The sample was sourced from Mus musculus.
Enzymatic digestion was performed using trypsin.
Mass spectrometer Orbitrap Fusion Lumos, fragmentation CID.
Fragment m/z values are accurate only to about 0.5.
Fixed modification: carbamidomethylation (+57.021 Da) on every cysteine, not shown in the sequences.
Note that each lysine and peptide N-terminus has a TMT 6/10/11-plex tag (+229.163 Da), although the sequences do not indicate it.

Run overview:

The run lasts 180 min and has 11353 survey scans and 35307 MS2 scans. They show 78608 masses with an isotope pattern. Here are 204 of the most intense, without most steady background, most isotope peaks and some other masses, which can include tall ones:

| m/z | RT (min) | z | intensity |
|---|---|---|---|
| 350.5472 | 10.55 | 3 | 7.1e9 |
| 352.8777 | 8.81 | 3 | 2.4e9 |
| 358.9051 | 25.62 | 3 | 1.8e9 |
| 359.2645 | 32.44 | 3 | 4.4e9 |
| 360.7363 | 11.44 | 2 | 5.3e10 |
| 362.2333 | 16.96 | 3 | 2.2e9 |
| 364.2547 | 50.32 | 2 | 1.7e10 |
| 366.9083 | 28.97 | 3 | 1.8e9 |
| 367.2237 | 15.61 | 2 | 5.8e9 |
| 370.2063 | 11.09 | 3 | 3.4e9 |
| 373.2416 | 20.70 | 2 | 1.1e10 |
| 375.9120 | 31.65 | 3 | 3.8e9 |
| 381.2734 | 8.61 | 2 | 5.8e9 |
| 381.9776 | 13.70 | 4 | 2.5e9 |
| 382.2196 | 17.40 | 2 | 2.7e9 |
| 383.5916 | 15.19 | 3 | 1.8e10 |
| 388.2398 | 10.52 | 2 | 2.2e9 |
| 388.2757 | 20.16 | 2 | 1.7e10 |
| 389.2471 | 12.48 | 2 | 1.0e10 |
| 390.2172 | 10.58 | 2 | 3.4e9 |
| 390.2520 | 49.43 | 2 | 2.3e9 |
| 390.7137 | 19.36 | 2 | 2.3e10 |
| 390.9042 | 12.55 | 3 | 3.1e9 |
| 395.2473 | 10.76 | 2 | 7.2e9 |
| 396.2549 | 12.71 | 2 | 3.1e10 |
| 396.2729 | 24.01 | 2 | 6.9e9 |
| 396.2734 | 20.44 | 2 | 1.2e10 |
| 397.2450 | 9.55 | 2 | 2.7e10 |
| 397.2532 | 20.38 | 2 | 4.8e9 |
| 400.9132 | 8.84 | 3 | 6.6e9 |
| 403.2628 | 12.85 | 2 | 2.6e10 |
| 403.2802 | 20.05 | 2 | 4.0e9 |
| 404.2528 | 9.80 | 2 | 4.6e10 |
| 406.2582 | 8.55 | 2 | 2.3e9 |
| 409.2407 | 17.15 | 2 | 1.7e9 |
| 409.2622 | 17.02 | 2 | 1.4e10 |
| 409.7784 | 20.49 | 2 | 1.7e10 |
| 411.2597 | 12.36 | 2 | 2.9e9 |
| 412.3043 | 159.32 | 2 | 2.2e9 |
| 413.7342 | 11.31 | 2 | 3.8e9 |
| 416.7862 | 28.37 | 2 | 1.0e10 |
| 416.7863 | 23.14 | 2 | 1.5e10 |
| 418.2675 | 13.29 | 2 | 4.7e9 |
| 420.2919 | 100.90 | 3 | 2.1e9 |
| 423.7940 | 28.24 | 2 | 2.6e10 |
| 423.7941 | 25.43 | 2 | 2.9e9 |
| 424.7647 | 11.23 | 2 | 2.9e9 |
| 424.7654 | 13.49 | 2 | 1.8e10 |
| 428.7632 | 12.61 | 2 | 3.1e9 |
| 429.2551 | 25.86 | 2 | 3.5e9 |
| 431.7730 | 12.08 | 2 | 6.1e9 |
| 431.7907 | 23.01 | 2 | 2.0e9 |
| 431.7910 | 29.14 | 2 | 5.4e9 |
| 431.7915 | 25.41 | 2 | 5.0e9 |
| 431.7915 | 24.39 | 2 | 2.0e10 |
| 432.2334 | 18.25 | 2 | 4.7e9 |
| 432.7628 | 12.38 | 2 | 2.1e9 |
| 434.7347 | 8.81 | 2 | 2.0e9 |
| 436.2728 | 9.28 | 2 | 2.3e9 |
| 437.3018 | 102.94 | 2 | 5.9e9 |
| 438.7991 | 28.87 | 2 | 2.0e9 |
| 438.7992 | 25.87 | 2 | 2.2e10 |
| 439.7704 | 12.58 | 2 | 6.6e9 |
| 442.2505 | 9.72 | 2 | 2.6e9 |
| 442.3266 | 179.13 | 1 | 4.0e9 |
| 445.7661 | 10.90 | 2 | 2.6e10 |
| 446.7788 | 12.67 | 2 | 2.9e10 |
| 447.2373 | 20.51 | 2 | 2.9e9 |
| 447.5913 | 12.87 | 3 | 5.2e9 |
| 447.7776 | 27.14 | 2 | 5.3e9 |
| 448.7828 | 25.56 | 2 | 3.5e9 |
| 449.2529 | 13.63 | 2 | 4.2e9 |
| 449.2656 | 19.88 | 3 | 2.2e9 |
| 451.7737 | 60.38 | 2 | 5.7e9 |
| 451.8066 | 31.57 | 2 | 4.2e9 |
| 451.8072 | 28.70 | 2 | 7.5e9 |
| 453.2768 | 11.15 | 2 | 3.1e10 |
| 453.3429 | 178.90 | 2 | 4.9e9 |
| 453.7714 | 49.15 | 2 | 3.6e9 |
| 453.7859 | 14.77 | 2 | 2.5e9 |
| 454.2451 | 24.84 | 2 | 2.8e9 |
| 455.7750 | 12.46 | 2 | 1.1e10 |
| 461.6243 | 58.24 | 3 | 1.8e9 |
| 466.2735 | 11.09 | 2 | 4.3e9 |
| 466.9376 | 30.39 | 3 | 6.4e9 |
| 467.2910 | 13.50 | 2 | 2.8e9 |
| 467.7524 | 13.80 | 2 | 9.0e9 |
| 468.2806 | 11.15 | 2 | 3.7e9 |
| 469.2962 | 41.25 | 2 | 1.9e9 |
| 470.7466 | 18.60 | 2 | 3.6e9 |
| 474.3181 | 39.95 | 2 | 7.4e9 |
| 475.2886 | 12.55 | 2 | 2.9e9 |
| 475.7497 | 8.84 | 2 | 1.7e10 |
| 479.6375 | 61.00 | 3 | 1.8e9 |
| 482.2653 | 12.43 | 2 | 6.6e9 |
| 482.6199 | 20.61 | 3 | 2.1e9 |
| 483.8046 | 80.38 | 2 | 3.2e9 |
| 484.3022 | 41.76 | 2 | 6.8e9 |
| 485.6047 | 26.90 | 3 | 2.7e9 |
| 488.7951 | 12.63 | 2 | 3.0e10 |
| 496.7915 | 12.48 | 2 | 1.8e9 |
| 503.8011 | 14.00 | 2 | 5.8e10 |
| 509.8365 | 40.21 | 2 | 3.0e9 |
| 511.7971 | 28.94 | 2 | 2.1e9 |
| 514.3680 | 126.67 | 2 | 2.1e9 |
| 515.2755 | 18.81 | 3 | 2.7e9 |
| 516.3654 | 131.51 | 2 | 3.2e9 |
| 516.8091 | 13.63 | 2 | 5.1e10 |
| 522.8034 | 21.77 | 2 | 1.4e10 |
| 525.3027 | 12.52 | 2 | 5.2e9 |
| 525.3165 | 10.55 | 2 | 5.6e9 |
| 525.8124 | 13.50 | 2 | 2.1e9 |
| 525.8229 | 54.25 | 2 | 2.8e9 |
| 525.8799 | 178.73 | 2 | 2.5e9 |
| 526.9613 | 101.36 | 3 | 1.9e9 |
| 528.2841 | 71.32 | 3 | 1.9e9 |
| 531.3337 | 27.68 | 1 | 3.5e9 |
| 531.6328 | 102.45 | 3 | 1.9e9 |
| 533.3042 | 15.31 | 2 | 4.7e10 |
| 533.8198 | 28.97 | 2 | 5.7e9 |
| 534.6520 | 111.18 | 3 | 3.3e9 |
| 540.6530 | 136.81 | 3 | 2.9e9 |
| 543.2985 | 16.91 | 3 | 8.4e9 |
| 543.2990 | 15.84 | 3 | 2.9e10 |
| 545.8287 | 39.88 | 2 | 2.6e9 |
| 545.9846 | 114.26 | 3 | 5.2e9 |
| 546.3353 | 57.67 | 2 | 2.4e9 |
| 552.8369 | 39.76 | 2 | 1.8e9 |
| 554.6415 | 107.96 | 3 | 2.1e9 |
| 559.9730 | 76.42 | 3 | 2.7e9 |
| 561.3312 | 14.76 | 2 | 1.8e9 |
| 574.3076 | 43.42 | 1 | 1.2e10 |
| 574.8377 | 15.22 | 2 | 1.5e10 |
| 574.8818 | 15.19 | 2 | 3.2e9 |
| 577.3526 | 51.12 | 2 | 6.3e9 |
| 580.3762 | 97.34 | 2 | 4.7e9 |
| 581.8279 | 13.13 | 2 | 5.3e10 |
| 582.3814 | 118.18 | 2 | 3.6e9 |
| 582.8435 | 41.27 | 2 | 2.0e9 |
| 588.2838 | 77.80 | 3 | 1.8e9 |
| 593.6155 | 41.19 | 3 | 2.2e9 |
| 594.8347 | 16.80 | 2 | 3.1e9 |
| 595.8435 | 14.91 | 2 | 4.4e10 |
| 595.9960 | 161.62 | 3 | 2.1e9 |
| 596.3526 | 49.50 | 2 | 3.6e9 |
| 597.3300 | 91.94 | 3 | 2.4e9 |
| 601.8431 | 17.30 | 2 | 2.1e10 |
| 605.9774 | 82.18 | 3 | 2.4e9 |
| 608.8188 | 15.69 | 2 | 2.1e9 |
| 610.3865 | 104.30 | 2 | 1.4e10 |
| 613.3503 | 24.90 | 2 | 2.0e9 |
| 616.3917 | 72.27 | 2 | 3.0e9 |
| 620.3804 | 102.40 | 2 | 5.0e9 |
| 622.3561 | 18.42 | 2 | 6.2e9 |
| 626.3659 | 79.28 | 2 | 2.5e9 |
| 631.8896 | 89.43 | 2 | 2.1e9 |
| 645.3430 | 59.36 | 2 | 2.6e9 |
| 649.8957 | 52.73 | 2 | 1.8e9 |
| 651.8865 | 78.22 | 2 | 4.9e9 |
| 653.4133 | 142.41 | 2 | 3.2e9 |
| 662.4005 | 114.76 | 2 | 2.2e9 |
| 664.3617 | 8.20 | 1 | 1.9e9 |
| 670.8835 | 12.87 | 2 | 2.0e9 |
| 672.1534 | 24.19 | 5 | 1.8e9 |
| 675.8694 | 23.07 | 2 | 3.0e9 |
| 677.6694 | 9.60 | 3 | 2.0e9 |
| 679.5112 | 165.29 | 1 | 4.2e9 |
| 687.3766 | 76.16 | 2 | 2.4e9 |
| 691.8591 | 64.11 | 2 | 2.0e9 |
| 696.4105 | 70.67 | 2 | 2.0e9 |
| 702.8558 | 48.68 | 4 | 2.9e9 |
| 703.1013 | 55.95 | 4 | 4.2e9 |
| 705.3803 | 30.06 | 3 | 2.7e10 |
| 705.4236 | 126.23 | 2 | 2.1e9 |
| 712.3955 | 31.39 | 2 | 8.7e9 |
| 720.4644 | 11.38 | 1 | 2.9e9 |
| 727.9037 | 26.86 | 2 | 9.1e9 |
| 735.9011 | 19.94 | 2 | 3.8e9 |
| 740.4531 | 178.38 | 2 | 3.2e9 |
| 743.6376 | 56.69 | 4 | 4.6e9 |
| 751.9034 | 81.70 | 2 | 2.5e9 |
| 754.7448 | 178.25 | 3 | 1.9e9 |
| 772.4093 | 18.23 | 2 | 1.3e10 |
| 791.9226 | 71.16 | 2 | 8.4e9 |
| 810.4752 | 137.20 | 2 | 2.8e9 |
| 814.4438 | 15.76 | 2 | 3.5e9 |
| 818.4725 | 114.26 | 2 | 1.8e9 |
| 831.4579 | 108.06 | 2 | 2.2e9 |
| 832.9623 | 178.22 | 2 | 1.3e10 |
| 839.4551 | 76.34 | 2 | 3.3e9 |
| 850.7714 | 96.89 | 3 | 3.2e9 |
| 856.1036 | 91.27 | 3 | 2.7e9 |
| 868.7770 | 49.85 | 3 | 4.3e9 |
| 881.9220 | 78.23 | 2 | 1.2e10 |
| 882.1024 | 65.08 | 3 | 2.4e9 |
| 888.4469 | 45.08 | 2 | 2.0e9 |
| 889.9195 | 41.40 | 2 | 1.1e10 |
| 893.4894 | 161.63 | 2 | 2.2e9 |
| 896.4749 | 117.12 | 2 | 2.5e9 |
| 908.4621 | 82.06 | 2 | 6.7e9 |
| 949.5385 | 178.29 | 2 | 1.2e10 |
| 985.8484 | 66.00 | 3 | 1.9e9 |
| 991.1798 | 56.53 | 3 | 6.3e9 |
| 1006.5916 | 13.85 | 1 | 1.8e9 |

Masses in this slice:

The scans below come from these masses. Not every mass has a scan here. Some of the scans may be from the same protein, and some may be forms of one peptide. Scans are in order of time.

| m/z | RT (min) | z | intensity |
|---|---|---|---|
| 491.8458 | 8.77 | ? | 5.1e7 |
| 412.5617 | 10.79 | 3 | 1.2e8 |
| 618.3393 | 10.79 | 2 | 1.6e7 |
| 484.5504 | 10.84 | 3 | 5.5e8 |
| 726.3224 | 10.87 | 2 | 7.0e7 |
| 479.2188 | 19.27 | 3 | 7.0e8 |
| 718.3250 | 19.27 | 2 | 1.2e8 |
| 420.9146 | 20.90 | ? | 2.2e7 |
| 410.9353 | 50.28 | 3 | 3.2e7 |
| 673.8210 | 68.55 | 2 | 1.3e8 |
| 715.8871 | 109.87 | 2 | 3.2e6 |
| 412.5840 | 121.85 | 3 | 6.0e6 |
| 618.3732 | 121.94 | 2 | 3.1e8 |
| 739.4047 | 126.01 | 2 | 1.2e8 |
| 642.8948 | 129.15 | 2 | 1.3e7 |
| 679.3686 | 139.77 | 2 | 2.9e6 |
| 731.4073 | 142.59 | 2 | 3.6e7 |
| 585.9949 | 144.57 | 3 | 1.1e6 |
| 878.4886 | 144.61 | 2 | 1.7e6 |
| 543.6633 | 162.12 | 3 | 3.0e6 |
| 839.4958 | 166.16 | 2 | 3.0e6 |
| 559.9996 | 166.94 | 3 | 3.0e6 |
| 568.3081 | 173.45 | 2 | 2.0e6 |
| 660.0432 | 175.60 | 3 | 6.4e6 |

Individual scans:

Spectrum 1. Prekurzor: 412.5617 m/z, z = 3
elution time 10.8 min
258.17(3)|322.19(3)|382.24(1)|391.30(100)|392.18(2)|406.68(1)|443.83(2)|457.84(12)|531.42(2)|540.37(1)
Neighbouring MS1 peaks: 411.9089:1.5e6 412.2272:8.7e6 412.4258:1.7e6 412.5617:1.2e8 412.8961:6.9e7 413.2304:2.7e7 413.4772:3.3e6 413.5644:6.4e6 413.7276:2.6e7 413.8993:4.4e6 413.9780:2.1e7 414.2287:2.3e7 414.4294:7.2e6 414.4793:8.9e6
Labelled peaks: y2 = 322.19 | b6 2+ = 457.84
Peptide: RTGIQEM(ox)R
How sure: 0.90

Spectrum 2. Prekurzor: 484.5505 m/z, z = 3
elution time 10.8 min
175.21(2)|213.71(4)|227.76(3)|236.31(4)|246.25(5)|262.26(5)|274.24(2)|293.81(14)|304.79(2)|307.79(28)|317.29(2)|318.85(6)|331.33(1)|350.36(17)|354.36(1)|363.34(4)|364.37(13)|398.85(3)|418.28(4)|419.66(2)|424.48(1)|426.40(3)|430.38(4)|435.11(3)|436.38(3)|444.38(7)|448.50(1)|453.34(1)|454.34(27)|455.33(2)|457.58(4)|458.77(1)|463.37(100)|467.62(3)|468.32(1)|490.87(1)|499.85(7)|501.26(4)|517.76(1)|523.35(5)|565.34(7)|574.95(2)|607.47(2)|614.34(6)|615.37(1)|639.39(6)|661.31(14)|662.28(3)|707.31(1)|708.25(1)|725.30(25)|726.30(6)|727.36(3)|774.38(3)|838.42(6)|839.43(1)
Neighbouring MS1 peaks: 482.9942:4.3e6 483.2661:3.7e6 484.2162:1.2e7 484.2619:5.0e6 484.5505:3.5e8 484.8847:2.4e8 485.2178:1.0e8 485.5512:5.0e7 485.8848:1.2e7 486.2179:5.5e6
Labelled peaks: y3 = 418.28 | y4 = 565.34 | y5 = 725.30 | y5 2+ = 363.34 | y6 = 838.42 | y6 2+ = 419.66 | y7 2+ = 499.85 | b2 = 454.34 | b2 2+ = 227.76 | b3 = 614.34 | b3 2+ = 307.79 | b4 2+ = 364.37 | b5 2+ = 444.38 | b7 2+ = 574.95 | b8 2+ = 639.39 | b2-H2O = 436.38 | a2 = 426.40 | b2 iso1 = 455.33 | b3 iso1 = 615.37 | y5 iso1 = 726.30 | y6 iso1 = 839.43
Peptide: SHCICM(ox)NER
How sure: 0.99

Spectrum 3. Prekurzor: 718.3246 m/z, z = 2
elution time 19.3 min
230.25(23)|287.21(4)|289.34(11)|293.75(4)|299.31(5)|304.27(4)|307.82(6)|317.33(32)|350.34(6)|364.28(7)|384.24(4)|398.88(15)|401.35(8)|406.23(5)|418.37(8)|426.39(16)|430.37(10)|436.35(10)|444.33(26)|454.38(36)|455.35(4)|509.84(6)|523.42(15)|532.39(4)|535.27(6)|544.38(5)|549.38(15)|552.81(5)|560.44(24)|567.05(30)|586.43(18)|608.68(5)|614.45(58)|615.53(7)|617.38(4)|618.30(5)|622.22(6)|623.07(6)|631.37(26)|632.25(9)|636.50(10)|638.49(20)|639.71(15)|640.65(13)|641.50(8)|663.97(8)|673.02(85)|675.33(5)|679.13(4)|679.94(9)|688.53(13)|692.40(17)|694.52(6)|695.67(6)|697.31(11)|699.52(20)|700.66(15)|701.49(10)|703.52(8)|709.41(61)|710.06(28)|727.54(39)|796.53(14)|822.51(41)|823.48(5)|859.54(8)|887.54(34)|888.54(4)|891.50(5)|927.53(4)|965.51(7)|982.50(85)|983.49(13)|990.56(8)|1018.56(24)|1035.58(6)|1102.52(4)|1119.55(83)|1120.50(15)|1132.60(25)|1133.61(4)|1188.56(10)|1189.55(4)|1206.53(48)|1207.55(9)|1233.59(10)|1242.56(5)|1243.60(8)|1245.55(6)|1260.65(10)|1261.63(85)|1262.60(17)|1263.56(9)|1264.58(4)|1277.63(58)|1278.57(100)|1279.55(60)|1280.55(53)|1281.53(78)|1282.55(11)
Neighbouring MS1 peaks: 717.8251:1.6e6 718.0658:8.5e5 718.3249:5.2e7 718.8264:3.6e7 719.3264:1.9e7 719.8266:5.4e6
Compared with scan 2, the neutral mass is about 16.00 Da lighter. Recurring here: scan 2's b2, b3, b5 2+ and y3. Shifted by that mass, divided by the ion's charge: that scan's b7 2+ to 567.05, b8 2+ to 631.37, y4 to 549.38, y6 to 822.51.
Labelled peaks: y2 = 304.27 | y3 = 418.37 | y4 = 549.38 | y6 = 822.51 | y7 = 982.50 | y8 = 1119.55 | y8 2+ = 560.44 | b1 = 317.33 | b2 = 454.38 | b3 = 614.45 | b4 = 727.54 | b5 = 887.54 | b5 2+ = 444.33 | b6 = 1018.56 | b7 = 1132.60 | b7 2+ = 567.05 | b8 = 1261.63 | b8 2+ = 631.37 | y2-NH3 = 287.21 | y3-NH3 = 401.35 | y4-NH3 = 532.39 | y5-NH3 = 692.40 | y7-NH3 = 965.51 | y8-NH3 = 1102.52 | b2-H2O = 436.35 | b8-H2O = 1243.60 | a1 = 289.34 | a2 = 426.39 | a3 = 586.43 | a4 = 699.52 | a5 = 859.54 | a6 = 990.56 | b2 iso1 = 455.35 | b3 iso1 = 615.53 | y6 iso1 = 823.48 | b5 iso1 = 888.54 | y7 iso1 = 983.49 | y8 iso1 = 1120.50 | b7 iso1 = 1133.61 | b8 iso1 = 1262.60
Peptide: SHCICMNER
How sure: 0.99

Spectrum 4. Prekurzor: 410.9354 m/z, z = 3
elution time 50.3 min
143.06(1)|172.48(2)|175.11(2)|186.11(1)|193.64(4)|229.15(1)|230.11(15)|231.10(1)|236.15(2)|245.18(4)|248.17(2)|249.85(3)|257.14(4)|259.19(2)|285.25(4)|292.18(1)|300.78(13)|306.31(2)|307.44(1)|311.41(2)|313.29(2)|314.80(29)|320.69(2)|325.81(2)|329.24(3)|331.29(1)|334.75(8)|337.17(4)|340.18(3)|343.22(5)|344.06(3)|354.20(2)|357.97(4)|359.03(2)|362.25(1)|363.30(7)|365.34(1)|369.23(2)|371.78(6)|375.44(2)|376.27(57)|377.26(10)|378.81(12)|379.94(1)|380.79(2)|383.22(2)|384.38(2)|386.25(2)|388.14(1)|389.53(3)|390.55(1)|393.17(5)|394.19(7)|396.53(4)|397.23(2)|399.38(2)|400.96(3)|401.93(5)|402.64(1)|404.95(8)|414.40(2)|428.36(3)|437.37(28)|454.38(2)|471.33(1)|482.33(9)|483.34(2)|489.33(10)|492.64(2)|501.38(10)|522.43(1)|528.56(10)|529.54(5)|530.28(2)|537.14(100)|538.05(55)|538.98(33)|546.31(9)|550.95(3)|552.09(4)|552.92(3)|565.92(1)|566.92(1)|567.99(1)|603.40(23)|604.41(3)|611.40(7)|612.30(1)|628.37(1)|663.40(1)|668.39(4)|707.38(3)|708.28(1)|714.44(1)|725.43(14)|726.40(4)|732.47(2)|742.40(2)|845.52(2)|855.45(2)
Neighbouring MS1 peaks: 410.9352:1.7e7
Labelled peaks: y1 = 376.27 | y2 = 489.33 | y3 = 546.31 | y4 = 603.40 | b1 = 386.25 | b3 2+ = 314.80 | b4 2+ = 343.22 | b5 2+ = 371.78 | b6 2+ = 428.36 | b2-NH3 = 482.33 | b3-NH3 = 611.40 | b5-NH3 = 725.43 | parent-H2O 3+ = 404.95 | y1 iso1 = 377.26 | b2-NH3 iso1 = 483.34 | y4 iso1 = 604.41 | b3-NH3 iso1 = 612.30 | b5-NH3 iso1 = 726.40
Peptide: RLEGGLK
How sure: 0.99

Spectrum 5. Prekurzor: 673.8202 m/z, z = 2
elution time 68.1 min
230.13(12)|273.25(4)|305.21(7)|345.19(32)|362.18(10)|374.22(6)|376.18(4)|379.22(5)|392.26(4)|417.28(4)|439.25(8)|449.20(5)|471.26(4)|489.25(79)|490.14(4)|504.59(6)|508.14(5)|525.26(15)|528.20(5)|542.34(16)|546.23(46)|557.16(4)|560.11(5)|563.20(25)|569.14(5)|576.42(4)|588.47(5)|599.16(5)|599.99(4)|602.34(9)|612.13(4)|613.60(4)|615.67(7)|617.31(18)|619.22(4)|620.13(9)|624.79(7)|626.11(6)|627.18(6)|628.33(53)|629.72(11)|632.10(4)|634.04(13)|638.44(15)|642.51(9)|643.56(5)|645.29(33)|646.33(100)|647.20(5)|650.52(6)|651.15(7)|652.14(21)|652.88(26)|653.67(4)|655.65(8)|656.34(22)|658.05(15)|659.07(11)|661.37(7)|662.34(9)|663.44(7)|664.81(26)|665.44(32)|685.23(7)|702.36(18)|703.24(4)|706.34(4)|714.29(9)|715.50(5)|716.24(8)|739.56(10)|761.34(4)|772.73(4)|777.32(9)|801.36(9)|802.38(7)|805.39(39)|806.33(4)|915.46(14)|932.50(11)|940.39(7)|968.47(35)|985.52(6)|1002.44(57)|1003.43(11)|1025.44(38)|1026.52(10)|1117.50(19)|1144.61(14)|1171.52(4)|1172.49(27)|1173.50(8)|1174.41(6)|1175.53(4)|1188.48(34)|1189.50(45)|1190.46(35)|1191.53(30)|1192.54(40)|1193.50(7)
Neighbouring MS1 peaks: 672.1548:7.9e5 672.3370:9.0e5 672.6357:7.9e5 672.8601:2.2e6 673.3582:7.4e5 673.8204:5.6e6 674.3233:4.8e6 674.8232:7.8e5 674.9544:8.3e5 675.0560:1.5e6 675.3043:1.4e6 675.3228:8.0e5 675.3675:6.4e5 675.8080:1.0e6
Labelled peaks: y3 = 379.22 | y4 = 542.34 | y5 = 702.36 | y6 = 801.36 | y7 = 915.46 | y8 = 1002.44 | b1 = 345.19 | b3 = 546.23 | b4 = 645.29 | b5 = 805.39 | b6 = 968.47 | b7 = 1025.44 | b8 = 1172.49 | y2-NH3 = 305.21 | y3-NH3 = 362.18 | y4-NH3 = 525.26 | y5-NH3 = 685.23 | b3-H2O = 528.20 | b4-NH3 = 628.33 | a4 = 617.31 | a6 = 940.39 | parent-H2O 2+ = 664.81 | y5 iso1 = 703.24 | b5 iso1 = 806.33 | y8 iso1 = 1003.43 | b7 iso1 = 1026.52 | b8 iso1 = 1173.50
Peptide: DSNVCYGFR
How sure: 0.99

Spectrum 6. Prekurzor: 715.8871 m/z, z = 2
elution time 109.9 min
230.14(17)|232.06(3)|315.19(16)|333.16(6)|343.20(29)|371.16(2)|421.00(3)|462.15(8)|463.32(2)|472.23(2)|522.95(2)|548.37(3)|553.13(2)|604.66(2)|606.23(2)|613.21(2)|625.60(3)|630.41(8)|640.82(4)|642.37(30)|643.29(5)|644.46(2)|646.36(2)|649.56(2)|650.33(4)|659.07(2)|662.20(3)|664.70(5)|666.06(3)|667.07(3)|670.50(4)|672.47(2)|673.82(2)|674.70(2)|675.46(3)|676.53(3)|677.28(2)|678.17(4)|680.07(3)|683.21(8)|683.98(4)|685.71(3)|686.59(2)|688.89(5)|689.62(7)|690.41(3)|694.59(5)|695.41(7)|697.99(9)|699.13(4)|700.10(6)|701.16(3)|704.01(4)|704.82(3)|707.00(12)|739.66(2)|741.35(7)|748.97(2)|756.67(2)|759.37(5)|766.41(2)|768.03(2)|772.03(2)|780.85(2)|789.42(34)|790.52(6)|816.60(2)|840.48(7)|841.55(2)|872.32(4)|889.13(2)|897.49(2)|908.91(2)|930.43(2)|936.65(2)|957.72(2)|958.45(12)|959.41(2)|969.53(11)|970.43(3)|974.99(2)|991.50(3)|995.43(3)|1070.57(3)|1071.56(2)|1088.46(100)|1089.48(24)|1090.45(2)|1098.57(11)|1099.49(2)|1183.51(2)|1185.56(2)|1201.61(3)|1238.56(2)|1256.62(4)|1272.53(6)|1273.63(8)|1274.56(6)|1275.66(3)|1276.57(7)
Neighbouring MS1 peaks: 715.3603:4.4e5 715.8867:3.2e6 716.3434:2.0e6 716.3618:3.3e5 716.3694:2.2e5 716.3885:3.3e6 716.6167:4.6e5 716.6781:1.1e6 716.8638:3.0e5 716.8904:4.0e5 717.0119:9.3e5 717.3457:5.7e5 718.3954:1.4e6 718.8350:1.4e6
Labelled peaks: y3 = 333.16 | y4 = 462.15 | y7 = 789.42 | y9 = 991.50 | y10 = 1088.46 | b1 = 343.20 | b4 = 642.37 | b5 = 741.35 | b6 = 840.48 | b7 = 969.53 | b8 = 1098.57 | b9 = 1185.56 | b10 = 1256.62 | b10-H2O = 1238.56 | a1 or y3-H2O = 315.19 | parent-H2O 2+ = 707.00 | y4 iso1 = 463.32 | b4 iso1 = 643.29 | y7 iso1 = 790.52 | b6 iso1 = 841.55 | b7 iso1 = 970.43 | y10 iso1 = 1089.48 | b8 iso1 = 1099.49
Peptide: LPSDVVEESAR
How sure: 0.99

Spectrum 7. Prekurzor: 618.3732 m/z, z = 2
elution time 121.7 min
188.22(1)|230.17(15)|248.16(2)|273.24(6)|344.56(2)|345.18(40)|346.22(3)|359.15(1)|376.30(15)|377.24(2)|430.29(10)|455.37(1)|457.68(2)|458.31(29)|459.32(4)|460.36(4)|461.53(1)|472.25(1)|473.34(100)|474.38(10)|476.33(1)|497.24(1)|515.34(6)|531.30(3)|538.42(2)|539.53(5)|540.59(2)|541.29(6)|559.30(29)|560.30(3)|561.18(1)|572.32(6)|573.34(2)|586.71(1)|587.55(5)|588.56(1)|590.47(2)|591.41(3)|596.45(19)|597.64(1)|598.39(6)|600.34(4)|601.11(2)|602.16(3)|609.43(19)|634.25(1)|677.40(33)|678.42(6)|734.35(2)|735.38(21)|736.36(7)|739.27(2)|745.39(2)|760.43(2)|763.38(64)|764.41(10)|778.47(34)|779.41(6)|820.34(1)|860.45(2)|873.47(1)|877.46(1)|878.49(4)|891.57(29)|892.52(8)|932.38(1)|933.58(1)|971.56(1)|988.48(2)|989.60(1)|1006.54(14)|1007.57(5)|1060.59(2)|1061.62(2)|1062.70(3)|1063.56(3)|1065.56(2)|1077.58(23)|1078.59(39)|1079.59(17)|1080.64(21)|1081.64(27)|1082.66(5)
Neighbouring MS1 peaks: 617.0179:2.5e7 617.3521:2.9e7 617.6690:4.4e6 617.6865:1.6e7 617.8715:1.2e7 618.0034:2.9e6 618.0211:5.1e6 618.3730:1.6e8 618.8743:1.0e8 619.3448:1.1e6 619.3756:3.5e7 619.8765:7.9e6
Labelled peaks: y1 = 376.30 | y2 = 473.34 | y4 = 677.40 | y5 = 778.47 | y6 = 891.57 | b1 = 345.18 | b2 = 458.31 | b3 = 559.30 | b5 = 763.38 | b3-H2O = 541.29 | b4-H2O = 598.39 | a2 = 430.29 | a3 = 531.30 | a5 = 735.38 | parent-H2O 2+ = 609.43 | y1 iso1 = 377.24 | b2 iso1 = 459.32 | y2 iso1 = 474.38 | b3 iso1 = 560.30 | y4 iso1 = 678.42 | b5 iso1 = 764.41 | y5 iso1 = 779.41 | y6 iso1 = 892.52
Peptide: DLTGFPK
How sure: 0.90

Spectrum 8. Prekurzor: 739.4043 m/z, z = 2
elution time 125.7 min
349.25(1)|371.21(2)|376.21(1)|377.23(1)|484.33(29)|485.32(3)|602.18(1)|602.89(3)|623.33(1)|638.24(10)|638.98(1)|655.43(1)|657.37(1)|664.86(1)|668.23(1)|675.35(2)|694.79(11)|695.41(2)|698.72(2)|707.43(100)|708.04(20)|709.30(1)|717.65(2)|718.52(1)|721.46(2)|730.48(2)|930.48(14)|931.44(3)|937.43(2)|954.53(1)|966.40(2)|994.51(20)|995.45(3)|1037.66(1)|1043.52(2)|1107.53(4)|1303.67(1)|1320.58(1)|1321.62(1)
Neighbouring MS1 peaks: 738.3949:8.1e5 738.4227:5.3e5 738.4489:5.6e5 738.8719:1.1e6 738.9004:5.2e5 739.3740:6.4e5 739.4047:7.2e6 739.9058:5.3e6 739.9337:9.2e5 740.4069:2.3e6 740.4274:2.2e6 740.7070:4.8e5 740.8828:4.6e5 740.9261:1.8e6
Labelled peaks: y3 = 371.21 | y4 = 484.33 | b1 = 377.23 | b6 = 994.51 | b7 = 1107.53 | b9 = 1303.67 | y8-NH3 = 937.43 | a1 = 349.25 | parent-H2O 2+ = 730.48 | y4 iso1 = 485.32 | b6 iso1 = 995.45
Peptide: FM(ox)VQQDIPVR
How sure: 0.99

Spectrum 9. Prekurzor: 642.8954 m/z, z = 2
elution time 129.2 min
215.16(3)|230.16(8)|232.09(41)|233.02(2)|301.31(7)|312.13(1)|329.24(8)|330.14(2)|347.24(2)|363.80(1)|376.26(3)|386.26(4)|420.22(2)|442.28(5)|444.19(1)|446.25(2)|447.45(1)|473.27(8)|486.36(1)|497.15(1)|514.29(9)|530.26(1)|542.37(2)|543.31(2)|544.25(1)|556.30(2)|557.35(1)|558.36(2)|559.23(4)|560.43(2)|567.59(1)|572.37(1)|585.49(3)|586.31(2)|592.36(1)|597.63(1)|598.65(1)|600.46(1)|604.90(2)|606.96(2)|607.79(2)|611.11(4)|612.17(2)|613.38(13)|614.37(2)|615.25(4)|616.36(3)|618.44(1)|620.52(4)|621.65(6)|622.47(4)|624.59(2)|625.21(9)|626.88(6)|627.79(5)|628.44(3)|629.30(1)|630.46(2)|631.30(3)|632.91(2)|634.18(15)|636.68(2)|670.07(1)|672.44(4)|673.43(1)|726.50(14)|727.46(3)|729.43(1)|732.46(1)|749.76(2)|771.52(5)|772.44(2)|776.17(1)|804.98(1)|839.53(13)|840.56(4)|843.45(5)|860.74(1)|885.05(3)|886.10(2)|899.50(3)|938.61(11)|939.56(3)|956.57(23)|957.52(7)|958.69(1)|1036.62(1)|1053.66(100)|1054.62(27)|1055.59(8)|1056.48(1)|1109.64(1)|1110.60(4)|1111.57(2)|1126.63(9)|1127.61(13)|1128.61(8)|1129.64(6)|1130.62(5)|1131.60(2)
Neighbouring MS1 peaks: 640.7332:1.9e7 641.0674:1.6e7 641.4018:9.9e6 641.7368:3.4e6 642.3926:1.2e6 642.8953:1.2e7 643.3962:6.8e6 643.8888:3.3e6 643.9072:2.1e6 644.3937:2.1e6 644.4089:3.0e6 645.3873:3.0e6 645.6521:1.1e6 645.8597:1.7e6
Labelled peaks: y2 = 232.09 | y5 = 559.23 | y6 = 672.44 | y7 = 771.52 | y8 = 899.50 | y9 = 956.57 | b1 = 329.24 | b2 = 386.26 | b3 = 514.29 | b4 = 613.38 | b5 = 726.50 | b6 = 839.53 | b7 = 938.61 | b8 = 1053.66 | b9 = 1110.60 | y2-NH3 = 215.16 | y5-NH3 = 542.37 | a1 = 301.31 | a4 = 585.49 | parent-H2O 2+ = 634.18 | b4 iso1 = 614.37 | y6 iso1 = 673.43 | b5 iso1 = 727.46 | y7 iso1 = 772.44 | b6 iso1 = 840.56 | y9 iso1 = 957.52 | b8 iso1 = 1054.62 | b9 iso1 = 1111.57
Peptide: VGQVLLVDGR
How sure: 0.99

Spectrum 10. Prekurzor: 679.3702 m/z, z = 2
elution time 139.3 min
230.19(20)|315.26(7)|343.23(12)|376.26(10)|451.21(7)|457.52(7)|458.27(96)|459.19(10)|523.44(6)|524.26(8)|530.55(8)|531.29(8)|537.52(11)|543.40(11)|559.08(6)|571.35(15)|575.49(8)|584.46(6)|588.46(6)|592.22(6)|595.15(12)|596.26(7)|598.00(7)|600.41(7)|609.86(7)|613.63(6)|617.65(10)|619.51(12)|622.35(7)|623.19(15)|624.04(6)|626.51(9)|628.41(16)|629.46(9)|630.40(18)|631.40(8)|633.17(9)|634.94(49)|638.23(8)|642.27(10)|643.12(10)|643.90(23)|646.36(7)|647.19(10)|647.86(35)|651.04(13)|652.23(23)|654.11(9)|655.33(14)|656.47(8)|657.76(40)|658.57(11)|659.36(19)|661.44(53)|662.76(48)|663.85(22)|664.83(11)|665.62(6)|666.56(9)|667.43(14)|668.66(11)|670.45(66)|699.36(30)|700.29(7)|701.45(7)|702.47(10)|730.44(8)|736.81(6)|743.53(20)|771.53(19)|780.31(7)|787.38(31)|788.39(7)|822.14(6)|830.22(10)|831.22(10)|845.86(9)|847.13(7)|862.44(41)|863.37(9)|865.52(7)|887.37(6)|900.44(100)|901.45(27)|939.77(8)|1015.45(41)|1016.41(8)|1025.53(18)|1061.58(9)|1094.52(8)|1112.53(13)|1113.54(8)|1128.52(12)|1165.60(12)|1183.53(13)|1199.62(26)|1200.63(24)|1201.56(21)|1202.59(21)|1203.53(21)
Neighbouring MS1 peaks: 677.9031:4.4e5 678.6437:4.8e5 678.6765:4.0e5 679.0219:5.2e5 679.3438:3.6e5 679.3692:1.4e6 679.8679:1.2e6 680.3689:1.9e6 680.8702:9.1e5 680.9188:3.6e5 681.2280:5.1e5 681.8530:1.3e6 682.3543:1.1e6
Labelled peaks: y5 = 659.36 | y6 = 730.44 | y7 = 787.38 | y8 = 900.44 | y9 = 1015.45 | b1 = 343.23 | b2 = 458.27 | b3 = 571.35 | b4 = 628.41 | b5 = 699.36 | b6 = 862.44 | b7 = 1025.53 | b8 = 1112.53 | b9 = 1183.53 | y5-NH3 = 642.27 | b8-H2O = 1094.52 | b9-H2O = 1165.60 | a3 = 543.40 | a4 = 600.41 | parent-H2O 2+ = 670.45 | b2 iso1 = 459.19 | b5 iso1 = 700.29 | y7 iso1 = 788.39 | b6 iso1 = 863.37 | y8 iso1 = 901.45 | y9 iso1 = 1016.41 | b8 iso1 = 1113.54
Peptide: LDLGAYYSAR
How sure: 0.99

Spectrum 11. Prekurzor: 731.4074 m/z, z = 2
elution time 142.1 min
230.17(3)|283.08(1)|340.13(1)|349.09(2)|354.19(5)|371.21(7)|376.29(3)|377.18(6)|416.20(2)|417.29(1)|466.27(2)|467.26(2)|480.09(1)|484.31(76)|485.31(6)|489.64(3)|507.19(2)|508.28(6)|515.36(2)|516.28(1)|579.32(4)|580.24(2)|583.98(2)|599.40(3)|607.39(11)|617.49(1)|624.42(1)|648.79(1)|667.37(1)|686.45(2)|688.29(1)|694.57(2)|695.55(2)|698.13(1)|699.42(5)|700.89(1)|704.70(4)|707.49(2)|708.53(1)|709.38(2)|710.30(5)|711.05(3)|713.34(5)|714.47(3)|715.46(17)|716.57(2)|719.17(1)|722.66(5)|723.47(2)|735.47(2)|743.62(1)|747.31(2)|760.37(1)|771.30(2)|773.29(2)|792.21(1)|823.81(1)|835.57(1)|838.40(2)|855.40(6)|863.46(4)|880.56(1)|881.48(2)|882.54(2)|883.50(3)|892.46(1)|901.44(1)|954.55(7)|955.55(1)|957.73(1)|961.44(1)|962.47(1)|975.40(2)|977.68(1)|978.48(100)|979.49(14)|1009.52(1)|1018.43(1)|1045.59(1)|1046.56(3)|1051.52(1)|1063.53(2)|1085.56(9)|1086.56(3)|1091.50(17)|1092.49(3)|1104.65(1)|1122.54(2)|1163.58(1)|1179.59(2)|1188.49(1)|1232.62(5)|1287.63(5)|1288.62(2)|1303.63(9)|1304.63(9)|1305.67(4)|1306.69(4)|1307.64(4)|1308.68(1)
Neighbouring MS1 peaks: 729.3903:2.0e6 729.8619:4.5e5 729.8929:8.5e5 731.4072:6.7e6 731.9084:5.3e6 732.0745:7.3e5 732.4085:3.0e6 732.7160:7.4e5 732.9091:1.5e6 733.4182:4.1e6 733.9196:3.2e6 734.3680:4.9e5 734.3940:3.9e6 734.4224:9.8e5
Relative to scan 8, this peptide measures about 15.99 Da lighter. Shared peaks include scan 8's b1, y3 and y4. Moved by the same mass: scan 8's b6 to 978.48, b7 to 1091.50, b9 to 1287.63.
Labelled peaks: y3 = 371.21 | y4 = 484.31 | y5 = 599.40 | y7 = 855.40 | y8 = 954.55 | y9 = 1085.56 | b1 = 377.18 | b2 = 508.28 | b3 = 607.39 | b5 = 863.46 | b6 = 978.48 | b7 = 1091.50 | b9 = 1287.63 | y3-NH3 = 354.19 | y4-H2O = 466.27 | y6-NH3 = 710.30 | a3 = 579.32 | y4 iso1 = 485.31 | y8 iso1 = 955.55 | b6 iso1 = 979.49 | y9 iso1 = 1086.56 | b7 iso1 = 1092.49 | b9 iso1 = 1288.62
Peptide: FMVQQDIPVR
How sure: 0.99

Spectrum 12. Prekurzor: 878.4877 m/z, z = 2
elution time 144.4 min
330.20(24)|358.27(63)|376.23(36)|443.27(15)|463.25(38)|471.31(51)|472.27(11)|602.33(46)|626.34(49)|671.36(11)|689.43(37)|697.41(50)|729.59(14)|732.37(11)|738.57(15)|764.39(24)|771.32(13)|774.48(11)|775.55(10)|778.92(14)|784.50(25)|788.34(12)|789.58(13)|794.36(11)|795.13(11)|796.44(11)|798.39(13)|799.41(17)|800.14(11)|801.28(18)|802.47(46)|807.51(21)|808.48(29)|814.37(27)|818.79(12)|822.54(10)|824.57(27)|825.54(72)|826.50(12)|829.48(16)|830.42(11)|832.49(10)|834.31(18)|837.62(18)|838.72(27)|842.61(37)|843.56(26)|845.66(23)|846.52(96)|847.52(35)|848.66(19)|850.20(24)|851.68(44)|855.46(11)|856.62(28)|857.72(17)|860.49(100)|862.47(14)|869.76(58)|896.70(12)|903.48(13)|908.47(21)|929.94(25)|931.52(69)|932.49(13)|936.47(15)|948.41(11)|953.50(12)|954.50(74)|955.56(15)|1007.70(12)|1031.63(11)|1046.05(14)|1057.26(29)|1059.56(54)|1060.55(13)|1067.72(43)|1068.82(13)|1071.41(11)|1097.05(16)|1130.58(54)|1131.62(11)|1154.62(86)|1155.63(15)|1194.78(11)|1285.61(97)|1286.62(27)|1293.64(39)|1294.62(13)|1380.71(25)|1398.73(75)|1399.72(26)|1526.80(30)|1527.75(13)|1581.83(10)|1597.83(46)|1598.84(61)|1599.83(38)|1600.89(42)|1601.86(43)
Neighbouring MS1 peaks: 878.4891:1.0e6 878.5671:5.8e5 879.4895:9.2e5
Labelled peaks: y1 = 376.23 | y2 = 463.25 | y3 = 626.34 | y4 = 697.41 | y5 = 825.54 | y6 = 954.50 | y7 = 1067.72 | y8 = 1154.62 | y9 = 1285.61 | y10 = 1398.73 | b1 = 358.27 | b2 = 471.31 | b3 = 602.33 | b4 = 689.43 | b5 = 802.47 | b6 = 931.52 | b7 = 1059.56 | b8 = 1130.58 | b9 = 1293.64 | b10 = 1380.71 | y5-NH3 = 808.48 | y6-H2O = 936.47 | b4-H2O = 671.36 | b5-H2O = 784.50 | a1 = 330.20 | a2 = 443.27 | a5 = 774.48 | a6 = 903.48 | parent-H2O 2+ = 869.76 | b2 iso1 = 472.27 | y5 iso1 = 826.50 | b6 iso1 = 932.49 | y6 iso1 = 955.56 | b7 iso1 = 1060.55 | y7 iso1 = 1068.82 | b8 iso1 = 1131.62 | y8 iso1 = 1155.63 | y9 iso1 = 1286.62 | b9 iso1 = 1294.62 | y10 iso1 = 1399.72
Peptide: QIMSLEQAYSK
How sure: 0.99

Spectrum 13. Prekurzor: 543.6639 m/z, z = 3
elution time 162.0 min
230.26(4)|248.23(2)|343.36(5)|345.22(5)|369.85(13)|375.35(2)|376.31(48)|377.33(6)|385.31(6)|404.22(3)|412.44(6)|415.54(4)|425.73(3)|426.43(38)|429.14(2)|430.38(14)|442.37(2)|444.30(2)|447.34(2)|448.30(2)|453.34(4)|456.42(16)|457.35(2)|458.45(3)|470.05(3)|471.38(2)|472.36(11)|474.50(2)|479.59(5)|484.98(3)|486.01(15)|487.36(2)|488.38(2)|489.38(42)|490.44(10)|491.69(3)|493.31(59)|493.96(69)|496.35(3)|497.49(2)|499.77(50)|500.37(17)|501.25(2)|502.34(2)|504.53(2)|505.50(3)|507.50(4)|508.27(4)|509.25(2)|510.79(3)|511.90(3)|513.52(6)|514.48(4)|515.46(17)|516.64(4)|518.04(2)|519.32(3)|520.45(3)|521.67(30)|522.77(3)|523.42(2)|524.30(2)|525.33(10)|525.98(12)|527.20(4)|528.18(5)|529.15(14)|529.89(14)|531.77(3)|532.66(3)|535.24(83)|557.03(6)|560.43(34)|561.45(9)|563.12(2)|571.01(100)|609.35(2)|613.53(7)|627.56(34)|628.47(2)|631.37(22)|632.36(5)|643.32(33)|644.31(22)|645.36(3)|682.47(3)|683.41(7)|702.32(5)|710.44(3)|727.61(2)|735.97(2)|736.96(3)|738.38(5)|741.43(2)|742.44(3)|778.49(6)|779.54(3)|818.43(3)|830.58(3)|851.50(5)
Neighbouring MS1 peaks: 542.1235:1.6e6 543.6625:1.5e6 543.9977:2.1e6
Labelled peaks: y1 = 376.31 | y2 = 489.38 | y3 = 560.43 | y4 = 631.37 | y5 = 778.49 | b2 = 496.35 | b3 = 609.35 | b4 = 738.38 | b4 2+ = 369.85 | b5 = 851.50 | b5 2+ = 426.43 | b6 2+ = 499.77 | b7 2+ = 535.24 | b8 2+ = 571.01 | b9 2+ = 627.56 | y2-NH3 = 472.36 | y1 iso1 = 377.33 | y2 iso1 = 490.44 | y3 iso1 = 561.45 | y4 iso1 = 632.36 | y5 iso1 = 779.54
Peptide: EHLEIFAAIK
How sure: 0.99

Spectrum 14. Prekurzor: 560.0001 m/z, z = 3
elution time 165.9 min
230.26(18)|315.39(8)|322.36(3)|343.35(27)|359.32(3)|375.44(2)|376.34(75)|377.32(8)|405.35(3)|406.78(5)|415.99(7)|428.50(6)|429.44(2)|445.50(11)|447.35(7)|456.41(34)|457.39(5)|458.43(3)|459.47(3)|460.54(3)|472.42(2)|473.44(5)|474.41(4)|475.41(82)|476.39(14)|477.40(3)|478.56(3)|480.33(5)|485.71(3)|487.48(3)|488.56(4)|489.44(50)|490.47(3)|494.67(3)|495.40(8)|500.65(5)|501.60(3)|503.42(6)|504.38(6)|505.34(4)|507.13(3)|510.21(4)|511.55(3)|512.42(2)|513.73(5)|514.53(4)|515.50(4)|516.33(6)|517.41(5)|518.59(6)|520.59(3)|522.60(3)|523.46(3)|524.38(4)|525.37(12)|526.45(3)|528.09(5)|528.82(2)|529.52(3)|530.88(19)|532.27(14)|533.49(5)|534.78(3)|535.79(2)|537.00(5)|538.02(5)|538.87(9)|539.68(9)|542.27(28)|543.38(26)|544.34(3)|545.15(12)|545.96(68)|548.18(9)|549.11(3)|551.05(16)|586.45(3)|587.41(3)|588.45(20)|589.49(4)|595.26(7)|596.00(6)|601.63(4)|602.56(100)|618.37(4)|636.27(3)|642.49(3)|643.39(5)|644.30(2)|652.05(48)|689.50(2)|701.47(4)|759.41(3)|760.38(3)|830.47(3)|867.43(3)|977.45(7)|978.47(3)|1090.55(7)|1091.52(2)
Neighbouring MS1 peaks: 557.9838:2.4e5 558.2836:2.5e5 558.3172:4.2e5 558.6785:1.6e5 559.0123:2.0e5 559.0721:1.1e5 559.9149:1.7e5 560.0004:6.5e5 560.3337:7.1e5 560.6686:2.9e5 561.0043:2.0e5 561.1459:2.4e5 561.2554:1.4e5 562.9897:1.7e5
Labelled peaks: y1 = 376.34 | y2 = 475.41 | y3 = 588.45 | y4 = 701.47 | b3 = 587.41 | b5 = 759.41 | b6 = 830.47 | b7 = 977.45 | b7 2+ = 489.44 | b8 = 1090.55 | b8 2+ = 545.96 | b9 2+ = 602.56 | b10 2+ = 652.05 | b2-H2O = 456.41 | y1 iso1 = 377.32 | y2 iso1 = 476.39 | y3 iso1 = 589.49 | b7 iso1 = 978.47 | b8 iso1 = 1091.52
Peptide: EDLTAAM(ox)LIVK
How sure: 0.99

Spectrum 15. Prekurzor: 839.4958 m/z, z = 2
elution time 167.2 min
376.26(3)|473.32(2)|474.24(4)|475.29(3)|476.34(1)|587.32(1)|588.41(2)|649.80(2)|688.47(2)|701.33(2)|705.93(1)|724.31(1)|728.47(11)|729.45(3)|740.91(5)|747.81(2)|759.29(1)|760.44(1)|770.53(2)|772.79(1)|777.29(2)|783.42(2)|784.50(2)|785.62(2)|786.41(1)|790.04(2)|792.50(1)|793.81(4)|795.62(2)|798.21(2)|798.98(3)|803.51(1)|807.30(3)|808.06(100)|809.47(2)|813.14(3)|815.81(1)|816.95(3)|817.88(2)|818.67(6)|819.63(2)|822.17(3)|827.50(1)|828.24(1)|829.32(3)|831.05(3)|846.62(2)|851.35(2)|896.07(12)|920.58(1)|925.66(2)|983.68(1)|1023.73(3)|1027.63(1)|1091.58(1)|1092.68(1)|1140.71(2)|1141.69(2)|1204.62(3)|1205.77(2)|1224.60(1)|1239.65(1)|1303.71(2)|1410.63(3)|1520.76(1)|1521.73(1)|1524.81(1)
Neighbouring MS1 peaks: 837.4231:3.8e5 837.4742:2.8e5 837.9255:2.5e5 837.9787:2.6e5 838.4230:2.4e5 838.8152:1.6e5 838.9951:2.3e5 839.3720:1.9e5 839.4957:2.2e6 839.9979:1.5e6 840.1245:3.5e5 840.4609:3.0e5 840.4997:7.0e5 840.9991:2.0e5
Labelled peaks: y1 = 376.26 | y4 = 701.33 | y9 = 1204.62 | b2 = 474.24 | y9 iso1 = 1205.77
Peptide: EDLTAAM(ox)LIVK
How sure: 0.90

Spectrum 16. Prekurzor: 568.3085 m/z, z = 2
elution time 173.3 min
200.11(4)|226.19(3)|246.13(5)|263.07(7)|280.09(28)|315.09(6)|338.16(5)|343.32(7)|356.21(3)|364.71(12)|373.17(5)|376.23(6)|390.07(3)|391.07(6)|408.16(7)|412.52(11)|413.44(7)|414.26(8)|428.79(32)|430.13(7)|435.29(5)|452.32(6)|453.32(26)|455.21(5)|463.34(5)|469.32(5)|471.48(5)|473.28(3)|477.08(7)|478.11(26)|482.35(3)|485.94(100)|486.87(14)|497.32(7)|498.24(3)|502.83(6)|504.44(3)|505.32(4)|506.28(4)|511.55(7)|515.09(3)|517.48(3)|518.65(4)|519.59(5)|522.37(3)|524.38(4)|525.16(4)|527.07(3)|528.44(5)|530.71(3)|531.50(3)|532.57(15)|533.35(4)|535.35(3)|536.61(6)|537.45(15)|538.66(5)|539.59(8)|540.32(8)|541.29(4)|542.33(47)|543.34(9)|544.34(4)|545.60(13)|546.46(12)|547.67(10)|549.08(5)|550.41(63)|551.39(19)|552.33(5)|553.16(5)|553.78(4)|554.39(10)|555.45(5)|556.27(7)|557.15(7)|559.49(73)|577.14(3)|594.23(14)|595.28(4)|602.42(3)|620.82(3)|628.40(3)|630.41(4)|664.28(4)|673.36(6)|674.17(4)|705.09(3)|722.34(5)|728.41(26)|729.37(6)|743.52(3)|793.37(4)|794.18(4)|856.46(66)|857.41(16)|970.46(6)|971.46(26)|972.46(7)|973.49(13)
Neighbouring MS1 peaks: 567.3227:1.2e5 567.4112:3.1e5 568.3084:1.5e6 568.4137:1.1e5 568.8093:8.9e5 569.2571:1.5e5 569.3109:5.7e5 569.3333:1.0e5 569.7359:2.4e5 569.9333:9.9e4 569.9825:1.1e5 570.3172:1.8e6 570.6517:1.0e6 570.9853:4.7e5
Labelled peaks: y2 = 280.09 | y3 = 408.16 | y4 = 594.23 | y5 = 722.34 | y6 = 793.37 | b1 = 343.32 | b2 = 414.26 | b3 = 542.33 | b4 = 728.41 | b5 = 856.46 | b6 = 970.46 | y2-NH3 = 263.07 | b3-H2O = 524.38 | parent-H2O 2+ = 559.49 | b3 iso1 = 543.34 | y4 iso1 = 595.28 | b4 iso1 = 729.37 | b5 iso1 = 857.41
Peptide: IAQWQNF
How sure: 0.99

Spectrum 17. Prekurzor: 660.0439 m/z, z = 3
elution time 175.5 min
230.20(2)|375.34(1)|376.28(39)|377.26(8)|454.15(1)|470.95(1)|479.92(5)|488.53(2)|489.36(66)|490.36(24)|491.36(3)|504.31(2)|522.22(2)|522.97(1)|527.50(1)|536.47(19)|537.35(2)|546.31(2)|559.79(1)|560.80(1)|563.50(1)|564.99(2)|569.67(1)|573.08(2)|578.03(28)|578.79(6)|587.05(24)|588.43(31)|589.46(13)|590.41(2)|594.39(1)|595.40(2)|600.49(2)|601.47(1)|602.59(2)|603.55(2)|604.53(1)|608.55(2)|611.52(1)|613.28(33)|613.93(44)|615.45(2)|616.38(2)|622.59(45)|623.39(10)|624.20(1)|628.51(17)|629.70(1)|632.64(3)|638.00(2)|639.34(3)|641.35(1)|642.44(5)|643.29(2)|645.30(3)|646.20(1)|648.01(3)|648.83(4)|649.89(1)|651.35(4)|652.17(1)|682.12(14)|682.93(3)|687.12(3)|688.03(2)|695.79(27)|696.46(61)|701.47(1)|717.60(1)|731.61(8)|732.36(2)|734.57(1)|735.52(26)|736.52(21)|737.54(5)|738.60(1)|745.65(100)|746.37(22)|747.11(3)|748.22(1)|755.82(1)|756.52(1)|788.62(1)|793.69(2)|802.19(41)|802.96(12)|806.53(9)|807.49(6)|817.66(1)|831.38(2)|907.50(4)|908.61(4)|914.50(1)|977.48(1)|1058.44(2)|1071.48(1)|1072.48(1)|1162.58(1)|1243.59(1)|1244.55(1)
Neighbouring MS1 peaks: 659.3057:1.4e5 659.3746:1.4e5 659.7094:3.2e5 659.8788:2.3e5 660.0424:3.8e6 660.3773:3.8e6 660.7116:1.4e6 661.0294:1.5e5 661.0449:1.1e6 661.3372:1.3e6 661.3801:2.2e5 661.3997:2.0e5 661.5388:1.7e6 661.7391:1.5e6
Labelled peaks: y1 = 376.28 | y2 = 489.36 | y3 = 588.43 | y4 = 735.52 | y5 = 806.53 | y6 = 907.50 | b4 = 639.34 | b6 2+ = 479.92 | b7 2+ = 536.47 | b8 2+ = 587.05 | b9 2+ = 622.59 | b10 2+ = 695.79 | b11 2+ = 745.65 | b12 2+ = 802.19 | b8-H2O 2+ = 578.03 | b9-H2O 2+ = 613.28 | y1 iso1 = 377.26 | y2 iso1 = 490.36 | y3 iso1 = 589.46 | y5 iso1 = 807.49
Peptide: SHANTW(diox)LTAFVLK
How sure: 0.80

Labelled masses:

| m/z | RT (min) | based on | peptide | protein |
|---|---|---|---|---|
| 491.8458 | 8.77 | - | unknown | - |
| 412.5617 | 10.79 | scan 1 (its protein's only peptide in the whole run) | RTGIQEM(ox)R | Sf3b2 (rests on one peptide) |
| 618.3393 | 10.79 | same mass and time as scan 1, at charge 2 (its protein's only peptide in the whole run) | RTGIQEM(ox)R | Sf3b2 (rests on one peptide) |
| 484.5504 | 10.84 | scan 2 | SHCICM(ox)NER | A2m |
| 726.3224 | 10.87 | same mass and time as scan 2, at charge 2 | SHCICM(ox)NER | A2m |
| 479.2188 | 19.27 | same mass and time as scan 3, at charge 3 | SHCICMNER | A2m |
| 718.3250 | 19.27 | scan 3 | SHCICMNER | A2m |
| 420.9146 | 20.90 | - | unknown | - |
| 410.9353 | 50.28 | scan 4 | RLEGGLK | A2m |
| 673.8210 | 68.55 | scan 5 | DSNVCYGFR | A2m |
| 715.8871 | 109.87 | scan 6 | LPSDVVEESAR | A2m |
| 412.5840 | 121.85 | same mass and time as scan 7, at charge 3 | DLTGFPK | A2m |
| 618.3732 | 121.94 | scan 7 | DLTGFPK | A2m |
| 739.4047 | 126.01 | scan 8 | FM(ox)VQQDIPVR | A2m |
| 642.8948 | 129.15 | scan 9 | VGQVLLVDGR | A2m |
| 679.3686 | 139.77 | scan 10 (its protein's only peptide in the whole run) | LDLGAYYSAR | Ndufb10 (rests on one peptide) |
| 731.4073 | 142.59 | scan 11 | FMVQQDIPVR | A2m |
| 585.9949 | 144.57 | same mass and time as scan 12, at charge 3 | QIMSLEQAYSK | Vps13c |
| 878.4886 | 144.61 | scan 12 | QIMSLEQAYSK | Vps13c |
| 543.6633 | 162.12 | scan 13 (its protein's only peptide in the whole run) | EHLEIFAAIK | Abca8a (rests on one peptide) |
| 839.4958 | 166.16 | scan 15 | EDLTAAM(ox)LIVK | A2m |
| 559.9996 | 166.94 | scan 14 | EDLTAAM(ox)LIVK | A2m |
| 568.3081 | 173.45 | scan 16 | IAQWQNF | A2m |
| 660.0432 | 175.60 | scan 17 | SHANTW(diox)LTAFVLK (uncertain) | A2m, if the peptide is right |

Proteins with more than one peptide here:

- Scans 2, 3, 4, 5, 6, 7, 8, 9, 11, 14, 15 and 16: 9 peptides of Alpha-2-macroglobulin-P (A2m, Q6GQT1). These scans cover residues 181-194, 372-381, 433-441, 632-638, 845-853, 935-945, 1226-1236 and 1431-1440 of its 1474 residues. Scan 17 may belong here too.